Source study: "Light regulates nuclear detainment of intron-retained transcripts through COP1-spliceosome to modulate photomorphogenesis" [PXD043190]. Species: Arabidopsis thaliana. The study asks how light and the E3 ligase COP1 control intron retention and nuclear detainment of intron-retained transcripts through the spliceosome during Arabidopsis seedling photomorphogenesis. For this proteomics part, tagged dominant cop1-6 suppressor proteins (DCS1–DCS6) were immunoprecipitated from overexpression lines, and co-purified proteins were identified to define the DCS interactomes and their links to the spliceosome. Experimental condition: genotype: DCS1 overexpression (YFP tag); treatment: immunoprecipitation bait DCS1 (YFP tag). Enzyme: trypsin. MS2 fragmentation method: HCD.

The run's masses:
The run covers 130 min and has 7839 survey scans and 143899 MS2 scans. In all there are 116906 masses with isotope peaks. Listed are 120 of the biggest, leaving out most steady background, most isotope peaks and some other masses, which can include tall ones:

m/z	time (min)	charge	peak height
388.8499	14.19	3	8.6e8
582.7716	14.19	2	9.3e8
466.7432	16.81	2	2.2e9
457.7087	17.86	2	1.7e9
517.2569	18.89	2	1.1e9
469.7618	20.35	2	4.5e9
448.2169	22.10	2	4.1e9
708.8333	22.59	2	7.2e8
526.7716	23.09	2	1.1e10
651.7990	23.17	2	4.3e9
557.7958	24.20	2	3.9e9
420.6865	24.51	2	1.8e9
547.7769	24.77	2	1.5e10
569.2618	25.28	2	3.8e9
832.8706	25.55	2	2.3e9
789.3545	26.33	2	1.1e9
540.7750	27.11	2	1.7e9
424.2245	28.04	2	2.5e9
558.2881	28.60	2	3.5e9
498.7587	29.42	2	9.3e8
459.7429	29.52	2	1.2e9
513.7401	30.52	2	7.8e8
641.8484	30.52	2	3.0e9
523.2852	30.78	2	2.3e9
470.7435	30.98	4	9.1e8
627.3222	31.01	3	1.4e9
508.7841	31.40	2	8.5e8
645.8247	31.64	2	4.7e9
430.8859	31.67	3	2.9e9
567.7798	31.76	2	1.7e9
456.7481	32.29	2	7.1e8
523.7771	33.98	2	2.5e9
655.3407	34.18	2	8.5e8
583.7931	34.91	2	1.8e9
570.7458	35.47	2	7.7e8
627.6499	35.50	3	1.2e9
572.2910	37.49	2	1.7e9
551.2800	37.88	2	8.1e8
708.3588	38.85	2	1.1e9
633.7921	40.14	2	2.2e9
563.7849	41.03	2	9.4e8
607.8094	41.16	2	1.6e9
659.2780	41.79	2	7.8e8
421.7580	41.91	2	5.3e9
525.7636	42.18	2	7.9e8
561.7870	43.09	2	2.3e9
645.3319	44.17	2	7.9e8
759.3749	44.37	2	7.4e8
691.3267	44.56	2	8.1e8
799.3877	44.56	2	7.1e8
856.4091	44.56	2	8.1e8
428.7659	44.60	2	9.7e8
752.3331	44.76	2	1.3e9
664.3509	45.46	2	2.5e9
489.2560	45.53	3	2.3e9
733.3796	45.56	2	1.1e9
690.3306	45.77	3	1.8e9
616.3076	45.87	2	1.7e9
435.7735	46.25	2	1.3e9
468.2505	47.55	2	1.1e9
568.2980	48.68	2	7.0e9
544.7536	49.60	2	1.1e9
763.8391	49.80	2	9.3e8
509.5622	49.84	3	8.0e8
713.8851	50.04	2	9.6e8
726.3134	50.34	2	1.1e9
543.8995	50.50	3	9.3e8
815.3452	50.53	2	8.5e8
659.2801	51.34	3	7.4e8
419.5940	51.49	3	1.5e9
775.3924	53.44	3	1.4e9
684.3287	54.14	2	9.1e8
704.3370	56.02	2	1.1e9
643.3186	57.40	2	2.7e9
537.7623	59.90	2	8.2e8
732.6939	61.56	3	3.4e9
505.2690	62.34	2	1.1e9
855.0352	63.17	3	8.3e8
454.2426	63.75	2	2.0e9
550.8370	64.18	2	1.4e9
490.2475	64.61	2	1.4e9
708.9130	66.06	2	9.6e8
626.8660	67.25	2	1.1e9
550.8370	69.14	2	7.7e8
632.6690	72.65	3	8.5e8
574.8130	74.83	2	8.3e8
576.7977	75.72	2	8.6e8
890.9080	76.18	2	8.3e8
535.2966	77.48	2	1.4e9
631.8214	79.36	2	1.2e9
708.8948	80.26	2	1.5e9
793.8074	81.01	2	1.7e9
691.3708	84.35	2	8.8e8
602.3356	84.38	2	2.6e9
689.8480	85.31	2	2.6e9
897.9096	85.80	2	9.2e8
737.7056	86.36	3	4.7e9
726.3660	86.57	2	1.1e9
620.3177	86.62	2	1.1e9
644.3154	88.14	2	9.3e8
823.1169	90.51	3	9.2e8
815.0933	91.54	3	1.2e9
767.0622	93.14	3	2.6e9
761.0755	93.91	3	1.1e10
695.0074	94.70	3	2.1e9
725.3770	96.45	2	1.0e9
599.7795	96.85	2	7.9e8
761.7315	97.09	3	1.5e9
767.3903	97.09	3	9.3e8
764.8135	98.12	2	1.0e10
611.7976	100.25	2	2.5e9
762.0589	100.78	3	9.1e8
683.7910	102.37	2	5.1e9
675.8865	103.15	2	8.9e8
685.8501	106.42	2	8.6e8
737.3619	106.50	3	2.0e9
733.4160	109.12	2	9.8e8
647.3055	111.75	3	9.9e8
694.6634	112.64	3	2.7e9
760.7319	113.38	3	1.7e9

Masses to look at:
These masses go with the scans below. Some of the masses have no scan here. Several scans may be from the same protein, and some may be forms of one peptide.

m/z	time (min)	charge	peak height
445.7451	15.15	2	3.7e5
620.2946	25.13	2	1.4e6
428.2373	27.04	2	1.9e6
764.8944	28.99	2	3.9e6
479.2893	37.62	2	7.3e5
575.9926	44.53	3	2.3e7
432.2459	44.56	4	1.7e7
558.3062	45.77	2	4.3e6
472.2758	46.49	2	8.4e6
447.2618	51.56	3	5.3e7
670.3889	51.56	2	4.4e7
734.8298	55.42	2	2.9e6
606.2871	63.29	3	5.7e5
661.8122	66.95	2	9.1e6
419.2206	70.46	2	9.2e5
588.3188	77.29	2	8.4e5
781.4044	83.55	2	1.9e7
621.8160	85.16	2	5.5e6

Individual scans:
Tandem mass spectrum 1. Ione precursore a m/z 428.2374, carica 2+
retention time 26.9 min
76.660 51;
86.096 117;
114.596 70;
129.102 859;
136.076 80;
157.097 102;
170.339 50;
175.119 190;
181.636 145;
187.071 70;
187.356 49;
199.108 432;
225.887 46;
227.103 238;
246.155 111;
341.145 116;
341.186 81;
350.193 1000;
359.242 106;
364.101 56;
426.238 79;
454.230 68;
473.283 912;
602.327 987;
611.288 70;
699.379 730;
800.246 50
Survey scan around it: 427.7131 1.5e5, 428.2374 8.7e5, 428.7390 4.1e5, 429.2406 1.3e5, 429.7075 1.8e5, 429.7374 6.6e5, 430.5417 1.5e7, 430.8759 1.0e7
Peptide matches:
1. GVPENIAR: 0.99
Ion assignments:
y1+: 175.119
y2+: 246.155
y3+: 359.242
y4+: 473.283
y5+: 602.327
y6+: 699.379
y6++: 350.193
b2+: 157.097
y6-H2O++: 341.186
a2+: 129.102
internal-PE-CO: 199.108
internal-PE: 227.103
internal-PEN: 341.145
internal-PENI: 454.230
imm(L/I): 86.096

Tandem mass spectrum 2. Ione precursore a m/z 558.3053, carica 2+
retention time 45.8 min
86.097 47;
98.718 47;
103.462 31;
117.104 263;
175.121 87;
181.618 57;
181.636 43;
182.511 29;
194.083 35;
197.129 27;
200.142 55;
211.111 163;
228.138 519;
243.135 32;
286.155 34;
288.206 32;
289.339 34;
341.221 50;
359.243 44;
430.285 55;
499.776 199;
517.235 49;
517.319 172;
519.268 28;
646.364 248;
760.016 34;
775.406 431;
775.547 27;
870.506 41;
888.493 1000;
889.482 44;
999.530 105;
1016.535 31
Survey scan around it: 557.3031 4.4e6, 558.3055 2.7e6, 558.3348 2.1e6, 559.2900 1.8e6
Peptide matches:
1. VQLEESAALR: 0.99
Ion assignments:
y1+: 175.121
y2+: 288.206
y3+: 359.243
y4+: 430.285
y5+: 517.319
y6+: 646.364
y7+: 775.406
y8+: 888.493
y9+: 1016.535
b2+: 228.138
b3+: 341.221
y9-NH3+: 999.530
y9-H2O++: 499.776
b2-NH3+: 211.111
a2+: 200.142
internal-LE: 243.135
imm(L/I): 86.097

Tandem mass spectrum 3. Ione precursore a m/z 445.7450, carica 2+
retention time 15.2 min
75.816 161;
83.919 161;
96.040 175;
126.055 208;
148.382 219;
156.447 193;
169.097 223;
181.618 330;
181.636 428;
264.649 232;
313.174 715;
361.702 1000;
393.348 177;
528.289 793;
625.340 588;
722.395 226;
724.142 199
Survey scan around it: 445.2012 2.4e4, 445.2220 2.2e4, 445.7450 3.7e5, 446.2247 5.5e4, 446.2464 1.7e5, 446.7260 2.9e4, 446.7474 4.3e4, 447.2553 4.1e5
Peptide matches:
1. PAPPPGAQR: 0.75
Ion assignments:
y5+: 528.289
y5++: 264.649
y6+: 625.340
y6++: 313.174
y7+: 722.395
y7++: 361.702
b2+: 169.097

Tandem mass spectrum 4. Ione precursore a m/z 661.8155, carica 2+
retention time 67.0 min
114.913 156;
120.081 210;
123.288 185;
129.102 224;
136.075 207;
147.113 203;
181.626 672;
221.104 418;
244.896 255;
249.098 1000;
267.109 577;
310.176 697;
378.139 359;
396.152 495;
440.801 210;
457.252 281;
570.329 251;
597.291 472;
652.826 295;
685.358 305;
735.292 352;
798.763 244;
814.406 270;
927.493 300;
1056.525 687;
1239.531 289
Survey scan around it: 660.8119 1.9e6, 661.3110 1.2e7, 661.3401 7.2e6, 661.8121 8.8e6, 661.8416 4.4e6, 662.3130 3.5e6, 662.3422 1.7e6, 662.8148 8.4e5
Peptide matches:
1. EHEIEDIFYK: 0.99
Ion assignments:
y1+: 147.113
y2+: 310.176
y4+: 570.329
y5+: 685.358
y6+: 814.406
y7+: 927.493
y8+: 1056.525
y9++: 597.291
b2+: 267.109
b3+: 396.152
y1-H2O+: 129.102
b2-H2O+: 249.098
b3-H2O+: 378.139
b6-H2O+: 735.292
imm(F): 120.081
imm(Y): 136.075

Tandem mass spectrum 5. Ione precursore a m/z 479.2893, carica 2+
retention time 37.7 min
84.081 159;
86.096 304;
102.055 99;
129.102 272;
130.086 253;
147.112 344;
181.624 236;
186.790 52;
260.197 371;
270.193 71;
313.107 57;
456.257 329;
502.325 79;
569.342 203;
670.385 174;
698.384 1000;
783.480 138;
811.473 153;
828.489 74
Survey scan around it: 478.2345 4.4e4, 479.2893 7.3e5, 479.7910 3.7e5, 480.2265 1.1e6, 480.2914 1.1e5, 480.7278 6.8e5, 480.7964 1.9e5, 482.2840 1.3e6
Peptide matches:
1. IRADIELK: 0.98
Ion assignments:
y1+: 147.112
y2+: 260.197
y4+: 502.325
b2+: 270.193
b4+: 456.257
b5+: 569.342
b6+: 698.384
b7+: 811.473
y1-H2O+: 129.102
y1-NH3+: 130.086
a6+: 670.385
imm(K-NH3): 84.081
imm(L/I): 86.096
imm(E): 102.055

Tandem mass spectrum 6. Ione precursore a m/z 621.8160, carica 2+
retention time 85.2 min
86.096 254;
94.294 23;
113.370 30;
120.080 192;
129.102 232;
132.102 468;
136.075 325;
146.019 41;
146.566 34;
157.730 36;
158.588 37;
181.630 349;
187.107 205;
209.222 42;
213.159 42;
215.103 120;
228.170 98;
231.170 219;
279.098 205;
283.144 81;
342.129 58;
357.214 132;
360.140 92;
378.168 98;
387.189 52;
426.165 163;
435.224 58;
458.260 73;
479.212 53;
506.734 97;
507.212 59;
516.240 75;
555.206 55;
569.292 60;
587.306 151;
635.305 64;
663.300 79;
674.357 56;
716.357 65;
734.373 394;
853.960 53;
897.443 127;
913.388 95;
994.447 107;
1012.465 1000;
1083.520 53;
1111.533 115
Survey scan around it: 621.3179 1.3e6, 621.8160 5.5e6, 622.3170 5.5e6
Peptide matches:
1. VKETEFYDVL: 0.98
Ion assignments:
y1+: 132.102
y2+: 231.170
b2+: 228.170
b3+: 357.214
b4+: 458.260
b5+: 587.306
b6+: 734.373
b7+: 897.443
b8+: 1012.465
b8++: 506.734
b9+: 1111.533
y2-H2O+: 213.159
b5-H2O+: 569.292
b6-H2O+: 716.357
b8-H2O+: 994.447
internal-DV-CO: 187.107
internal-DV: 215.103
internal-YD: 279.098
internal-ETE-H2O: 342.129
internal-ETE: 360.140
internal-TEF: 378.168
internal-FYD: 426.165
internal-ETEF: 507.212
internal-EFYD: 555.206
imm(L/I): 86.096
imm(F): 120.080
imm(Y): 136.075

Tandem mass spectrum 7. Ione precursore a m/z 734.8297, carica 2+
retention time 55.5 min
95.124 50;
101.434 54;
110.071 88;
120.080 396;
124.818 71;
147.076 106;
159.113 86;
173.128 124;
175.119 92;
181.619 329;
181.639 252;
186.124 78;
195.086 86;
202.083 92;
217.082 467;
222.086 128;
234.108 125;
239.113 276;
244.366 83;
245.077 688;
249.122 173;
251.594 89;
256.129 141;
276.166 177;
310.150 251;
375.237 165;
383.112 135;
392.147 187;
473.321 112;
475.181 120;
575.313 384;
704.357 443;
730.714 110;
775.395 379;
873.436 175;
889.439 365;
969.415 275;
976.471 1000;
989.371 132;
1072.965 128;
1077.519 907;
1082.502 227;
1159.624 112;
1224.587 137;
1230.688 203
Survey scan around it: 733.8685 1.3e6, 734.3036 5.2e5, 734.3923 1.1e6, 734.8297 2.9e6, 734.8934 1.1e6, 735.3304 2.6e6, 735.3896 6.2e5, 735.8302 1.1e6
Peptide matches:
1. DEFTSNAEAEVTR: 0.99
Ion assignments:
y1+: 175.119
y2+: 276.166
y3+: 375.237
y5+: 575.313
y6+: 704.357
y7+: 775.395
y8+: 889.439
y9+: 976.471
y10+: 1077.519
y11+: 1224.587
b2+: 245.077
b3+: 392.147
b4-H2O+: 475.181
a2+: 217.082
internal-SN: 202.083
internal-FT: 249.122
imm(F): 120.080

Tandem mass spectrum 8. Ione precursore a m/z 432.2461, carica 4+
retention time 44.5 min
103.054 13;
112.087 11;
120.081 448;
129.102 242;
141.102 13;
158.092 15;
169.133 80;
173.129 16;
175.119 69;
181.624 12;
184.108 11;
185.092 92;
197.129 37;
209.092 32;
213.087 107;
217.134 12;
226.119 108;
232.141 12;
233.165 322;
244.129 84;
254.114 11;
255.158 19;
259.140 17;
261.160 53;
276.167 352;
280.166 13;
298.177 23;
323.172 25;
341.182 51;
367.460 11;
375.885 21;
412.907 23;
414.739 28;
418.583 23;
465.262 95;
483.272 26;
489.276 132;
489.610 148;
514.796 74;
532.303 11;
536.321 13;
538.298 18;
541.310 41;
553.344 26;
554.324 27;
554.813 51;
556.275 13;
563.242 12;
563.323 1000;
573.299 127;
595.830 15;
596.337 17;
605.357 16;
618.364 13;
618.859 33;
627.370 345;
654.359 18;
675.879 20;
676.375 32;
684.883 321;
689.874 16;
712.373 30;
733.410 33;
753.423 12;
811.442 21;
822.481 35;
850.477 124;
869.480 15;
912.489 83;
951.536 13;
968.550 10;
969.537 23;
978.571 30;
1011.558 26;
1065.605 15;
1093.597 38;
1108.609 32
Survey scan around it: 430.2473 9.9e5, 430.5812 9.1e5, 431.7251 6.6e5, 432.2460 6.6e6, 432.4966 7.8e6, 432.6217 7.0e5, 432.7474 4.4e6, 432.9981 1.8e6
Peptide matches:
1. IFPDKPVTVRPAETR: 0.99
Ion assignments:
y1+: 175.119
y2+: 276.167
y5+: 573.299
y7++: 414.739
y8++: 465.262
y9++: 514.796
y10++: 563.323
y10+++: 375.885
y11++: 627.370
y11+++: 418.583
y12++: 684.883
y13++: 733.410
y13+++: 489.276
y14+++: 538.298
b2+: 261.160
y1-NH3+: 158.092
y2-NH3+: 259.140
y5-NH3+: 556.275
y6-NH3+: 712.373
y7-NH3+: 811.442
y8-NH3+: 912.489
y9-NH3+: 1011.558
y10-NH3+: 1108.609
y10-NH3++: 554.813
y11-H2O++: 618.364
y11-NH3++: 618.859
y12-H2O++: 675.879
y12-NH3++: 676.375
b6-NH3++: 341.182
a2+: 233.165
internal-PV-CO: 169.133
internal-PD-CO: 185.092
internal-PV: 197.129
internal-PD: 213.087
internal-DK: 244.129
internal-PVT-H2O: 280.166
internal-PVT: 298.177
internal-PVTVR: 553.344
imm(R-NH3): 112.087
imm(F): 120.081
y13+++ isotope: 489.610

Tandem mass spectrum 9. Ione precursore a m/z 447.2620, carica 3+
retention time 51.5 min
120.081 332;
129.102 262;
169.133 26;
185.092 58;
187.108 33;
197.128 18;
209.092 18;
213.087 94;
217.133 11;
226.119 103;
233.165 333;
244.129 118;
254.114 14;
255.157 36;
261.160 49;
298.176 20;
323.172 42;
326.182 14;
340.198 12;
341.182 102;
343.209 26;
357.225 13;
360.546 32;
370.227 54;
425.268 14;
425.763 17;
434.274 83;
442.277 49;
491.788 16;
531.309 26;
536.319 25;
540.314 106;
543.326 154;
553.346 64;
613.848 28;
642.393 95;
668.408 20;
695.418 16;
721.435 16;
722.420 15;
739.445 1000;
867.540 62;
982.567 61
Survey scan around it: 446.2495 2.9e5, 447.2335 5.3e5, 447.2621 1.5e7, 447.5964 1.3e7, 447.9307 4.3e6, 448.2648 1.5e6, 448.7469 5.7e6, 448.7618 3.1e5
Against scan 8, this peptide measures about 386.19 Da lighter. The peaks in common include scan 8's b2+. Moved by the same mass, divided by the ion's charge: scan 8's y5+ to 187.108 (y2+ here), y10++ to 370.227 (y7++ here), y11++ to 434.274 (y8++ here), y12++ to 491.788 (y9++ here), y13++ to 540.314 (y10++ here).
Peptide matches:
1. IFPDKPVTVRPA: 0.99
Ion assignments:
y2+: 187.108
y3+: 343.209
y4+: 442.277
y5+: 543.326
y6+: 642.393
y7+: 739.445
y7++: 370.227
y8+: 867.540
y8++: 434.274
y9+: 982.567
y9++: 491.788
y10++: 540.314
y10+++: 360.546
y11++: 613.848
b2+: 261.160
y3-NH3+: 326.182
y7-H2O+: 721.435
y7-NH3+: 722.420
y8-H2O++: 425.268
y8-NH3++: 425.763
y10-H2O++: 531.309
b3-H2O+: 340.198
b6-NH3++: 341.182
a2+: 233.165
internal-PV-CO: 169.133
internal-PD-CO: 185.092
internal-PV: 197.128
internal-PD: 213.087
internal-DK: 244.129
internal-PVT: 298.176
internal-TVR: 357.225
internal-PVTVR: 553.346
imm(F): 120.081

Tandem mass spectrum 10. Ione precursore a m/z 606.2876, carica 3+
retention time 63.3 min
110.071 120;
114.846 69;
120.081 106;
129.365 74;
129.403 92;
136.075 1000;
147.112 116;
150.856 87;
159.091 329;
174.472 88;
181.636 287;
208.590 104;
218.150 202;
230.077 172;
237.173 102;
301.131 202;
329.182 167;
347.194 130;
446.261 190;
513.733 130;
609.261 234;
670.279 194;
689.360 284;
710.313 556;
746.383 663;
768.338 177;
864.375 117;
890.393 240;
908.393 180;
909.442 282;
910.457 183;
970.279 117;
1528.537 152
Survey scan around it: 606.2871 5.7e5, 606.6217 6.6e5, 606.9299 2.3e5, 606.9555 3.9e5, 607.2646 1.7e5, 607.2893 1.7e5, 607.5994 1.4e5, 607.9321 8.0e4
Peptide matches:
1. DNLHETPTYGGWVEAK: 0.99
Ion assignments:
y1+: 147.112
y2+: 218.150
y3+: 347.194
y4+: 446.261
y6+: 689.360
y7+: 746.383
y8+: 909.442
b2+: 230.077
b5+: 609.261
b6+: 710.313
y3-H2O+: 329.182
b8-H2O+: 890.393
internal-GGW: 301.131
imm(H): 110.071
imm(Y): 136.075
imm(W): 159.091

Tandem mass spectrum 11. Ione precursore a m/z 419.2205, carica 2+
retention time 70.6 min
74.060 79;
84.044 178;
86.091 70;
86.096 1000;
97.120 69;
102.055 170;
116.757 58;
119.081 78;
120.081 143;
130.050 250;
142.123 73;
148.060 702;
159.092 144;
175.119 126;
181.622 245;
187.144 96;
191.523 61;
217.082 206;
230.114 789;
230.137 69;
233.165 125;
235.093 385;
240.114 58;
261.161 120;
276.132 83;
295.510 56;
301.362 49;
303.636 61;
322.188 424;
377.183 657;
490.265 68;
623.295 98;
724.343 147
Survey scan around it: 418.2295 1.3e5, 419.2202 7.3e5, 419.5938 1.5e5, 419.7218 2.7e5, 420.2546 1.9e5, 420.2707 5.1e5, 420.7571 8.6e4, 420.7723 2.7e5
Peptide matches:
1. TQFIISE: 0.99
Ion assignments:
y1+: 148.060
y2+: 235.093
b2+: 230.114
b3+: 377.183
b4+: 490.265
y1-H2O+: 130.050
y2-H2O+: 217.082
a1+: 74.060
internal-FI-CO: 233.165
internal-FI: 261.161
internal-QF: 276.132
imm(E-H2O): 84.044
imm(L/I): 86.096
imm(E): 102.055
imm(F): 120.081

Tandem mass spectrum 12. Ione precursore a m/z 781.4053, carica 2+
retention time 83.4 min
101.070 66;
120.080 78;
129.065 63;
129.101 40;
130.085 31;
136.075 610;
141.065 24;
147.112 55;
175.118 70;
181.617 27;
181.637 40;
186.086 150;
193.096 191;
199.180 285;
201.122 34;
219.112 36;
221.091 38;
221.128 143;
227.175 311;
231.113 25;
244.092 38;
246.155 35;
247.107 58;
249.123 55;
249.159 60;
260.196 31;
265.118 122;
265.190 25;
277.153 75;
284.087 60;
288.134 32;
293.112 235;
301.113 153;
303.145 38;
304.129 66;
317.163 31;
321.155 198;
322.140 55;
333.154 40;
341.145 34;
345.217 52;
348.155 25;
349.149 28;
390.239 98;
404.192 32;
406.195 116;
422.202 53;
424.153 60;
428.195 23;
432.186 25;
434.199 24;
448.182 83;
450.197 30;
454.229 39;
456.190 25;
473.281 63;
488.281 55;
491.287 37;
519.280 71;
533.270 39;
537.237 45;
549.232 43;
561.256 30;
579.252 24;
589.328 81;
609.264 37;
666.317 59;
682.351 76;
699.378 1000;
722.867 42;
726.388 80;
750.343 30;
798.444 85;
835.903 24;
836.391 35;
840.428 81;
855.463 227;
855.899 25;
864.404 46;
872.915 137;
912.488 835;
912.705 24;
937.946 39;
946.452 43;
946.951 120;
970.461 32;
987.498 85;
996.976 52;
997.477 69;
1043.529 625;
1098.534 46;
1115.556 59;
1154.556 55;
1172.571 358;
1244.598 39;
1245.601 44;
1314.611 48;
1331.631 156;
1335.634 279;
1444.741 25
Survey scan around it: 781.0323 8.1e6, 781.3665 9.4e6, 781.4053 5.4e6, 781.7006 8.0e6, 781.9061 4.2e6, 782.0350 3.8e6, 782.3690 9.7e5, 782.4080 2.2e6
Against scan 1, this peptide measures about 706.34 Da heavier. The peaks in common include that scan's y1+, y2+, y4+ and y6+.
Peptide matches:
1. ILYEMGGVPENIAR: 0.99
Ion assignments:
y1+: 175.118
y2+: 246.155
y4+: 473.281
y6+: 699.378
y7+: 798.444
y8+: 855.463
y9+: 912.488
y10+: 1043.529
y11+: 1172.571
y12+: 1335.634
b2+: 227.175
b3+: 390.239
b4+: 519.280
y6-NH3+: 682.351
y11-H2O+: 1154.556
a2+: 199.180
a4+: 491.287
internal-EN: 244.092
internal-LY-CO: 249.159
internal-YE-CO: 265.118
internal-LY: 277.153
internal-YE: 293.112
internal-PEN: 341.145
internal-LYE: 406.195
internal-YEM: 424.153
internal-PENI: 454.229
internal-LYEM: 537.237
imm(Y): 136.075
Apparently also in the isolation window: GAGYTFGQDISEQFNHTNNLK [z=3] - b2+ 129.065, y1+ 147.112, b3+ 186.086, y2+ 260.196, b4+ 349.149, b5+ 450.197, y4+ 488.281, y5+ 589.328, y6+ 726.388, y7+ 840.428, y8+ 987.498, y9+ 1115.556, y10+ 1244.598, y11+ 1331.631

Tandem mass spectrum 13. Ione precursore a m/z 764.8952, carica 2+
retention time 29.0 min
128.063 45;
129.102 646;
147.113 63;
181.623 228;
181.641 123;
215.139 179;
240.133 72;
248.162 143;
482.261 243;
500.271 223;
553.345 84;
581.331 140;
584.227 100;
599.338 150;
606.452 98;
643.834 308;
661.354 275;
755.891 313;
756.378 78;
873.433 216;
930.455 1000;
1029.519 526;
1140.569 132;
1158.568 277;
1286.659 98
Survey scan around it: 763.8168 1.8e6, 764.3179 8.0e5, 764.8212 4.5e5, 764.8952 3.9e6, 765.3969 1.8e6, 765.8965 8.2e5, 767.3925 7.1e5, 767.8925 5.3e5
Peptide matches:
1. EIKEVGPDGQEVTK: 0.99
Ion assignments:
y1+: 147.113
y2+: 248.162
y6+: 661.354
y8+: 873.433
y9+: 930.455
y10+: 1029.519
y11+: 1158.568
y12+: 1286.659
y12++: 643.834
b4+: 500.271
b5+: 599.338
y1-H2O+: 129.102
b4-H2O+: 482.261
b5-H2O+: 581.331
a2+: 215.139
p-H2O++: 755.891
p-NH3++: 756.378

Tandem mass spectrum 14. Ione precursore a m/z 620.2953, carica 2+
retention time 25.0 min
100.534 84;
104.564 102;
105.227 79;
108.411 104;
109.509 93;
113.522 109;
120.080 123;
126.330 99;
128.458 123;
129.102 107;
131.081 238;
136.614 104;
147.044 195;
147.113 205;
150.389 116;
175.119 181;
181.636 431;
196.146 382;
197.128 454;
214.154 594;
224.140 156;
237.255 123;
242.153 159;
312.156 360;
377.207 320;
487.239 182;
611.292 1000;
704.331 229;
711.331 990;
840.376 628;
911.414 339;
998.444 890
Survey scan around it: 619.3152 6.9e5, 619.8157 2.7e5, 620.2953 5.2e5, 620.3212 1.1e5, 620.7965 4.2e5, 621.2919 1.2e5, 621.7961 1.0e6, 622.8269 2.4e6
Peptide matches:
1. QLSAEGNYTEK: 0.99
Ion assignments:
y1+: 147.113
y3+: 377.207
y6+: 711.331
y7+: 840.376
y8+: 911.414
y9+: 998.444
b2+: 242.153
y1-H2O+: 129.102
b2-H2O+: 224.140
b3-NH3+: 312.156
a2+: 214.154
p-H2O++: 611.292

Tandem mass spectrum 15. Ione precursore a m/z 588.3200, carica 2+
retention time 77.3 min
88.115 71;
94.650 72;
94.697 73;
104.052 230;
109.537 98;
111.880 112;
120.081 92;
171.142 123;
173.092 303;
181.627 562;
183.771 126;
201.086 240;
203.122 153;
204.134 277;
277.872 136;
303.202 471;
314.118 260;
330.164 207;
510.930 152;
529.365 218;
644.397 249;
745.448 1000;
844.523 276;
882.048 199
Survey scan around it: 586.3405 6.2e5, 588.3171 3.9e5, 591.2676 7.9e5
Peptide matches:
1. EAMVTDIIVGK: 0.99
Ion assignments:
y2+: 204.134
y3+: 303.202
y5+: 529.365
y6+: 644.397
y7+: 745.448
b2+: 201.086
b3-H2O+: 314.118
a2+: 173.092
internal-TDI: 330.164
imm(M): 104.052

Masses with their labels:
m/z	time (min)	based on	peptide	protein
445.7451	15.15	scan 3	PAPPPGAQR (uncertain)	DNAJ heat shock N-terminal domain-containing protein (F4HWD5), if the peptide is right
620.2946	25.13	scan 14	QLSAEGNYTEK	DNAJ heat shock N-terminal domain-containing protein (F4HWD5)
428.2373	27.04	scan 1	GVPENIAR	rpl16
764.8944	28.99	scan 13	EIKEVGPDGQEVTK	At2g40290
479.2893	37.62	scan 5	IRADIELK	At2g40290 (or a close relative)
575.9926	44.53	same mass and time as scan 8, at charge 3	IFPDKPVTVRPAETR	rpl16
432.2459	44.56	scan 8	IFPDKPVTVRPAETR	rpl16
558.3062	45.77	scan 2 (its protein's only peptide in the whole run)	VQLEESAALR	hypothetical protein (A0A7G2EDV1) (rests on one peptide)
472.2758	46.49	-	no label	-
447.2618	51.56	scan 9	IFPDKPVTVRPA	rpl16
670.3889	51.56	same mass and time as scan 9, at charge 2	IFPDKPVTVRPA	rpl16
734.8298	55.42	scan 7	DEFTSNAEAEVTR	DNAJ heat shock N-terminal domain-containing protein (F4HWD5)
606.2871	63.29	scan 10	DNLHETPTYGGWVEAK	tRNA uridine 5-carboxymethylaminomethyl modification enzyme C-terminal subdomain domain-containing protein (A0A178VS88)
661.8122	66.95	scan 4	EHEIEDIFYK	SR34A
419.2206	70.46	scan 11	TQFIISE	rpl16
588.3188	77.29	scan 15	EAMVTDIIVGK	tRNA uridine 5-carboxymethylaminomethyl modification enzyme C-terminal subdomain domain-containing protein (A0A178VS88)
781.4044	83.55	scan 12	ILYEMGGVPENIAR	rpl16
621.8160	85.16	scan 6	VKETEFYDVL	DNAJ heat shock N-terminal domain-containing protein (F4HWD5)

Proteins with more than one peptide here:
- Scans 1, 8, 9, 11 and 12: 5 peptides of Large ribosomal subunit protein uL16c (rpl16, P56793). These scans cover residues 68-82, 102-115 and 129-135 of its 135 residues.
- Scans 5 and 13: 2 peptides of Eukaryotic translation initiation factor 2 subunit alpha homolog (At2g40290, Q9SIZ2). These scans cover residues 166-179 and 207-214 of its 344 residues. 1 of the peptides could also come from a close relative.
- Scans 6, 7 and 14: 3 peptides of DNAJ heat shock N-terminal domain-containing protein (At1g21080, F4HWD5). These scans cover residues 2-11, 155-167 and 239-249 of its 400 residues. Scan 3 may belong here too.
- Scans 10 and 15: 2 peptides of tRNA uridine 5-carboxymethylaminomethyl modification enzyme C-terminal subdomain domain-containing protein (AXX17_At2g08580, A0A178VS88). These scans cover residues 587-597 and 723-738 of its 1122 residues.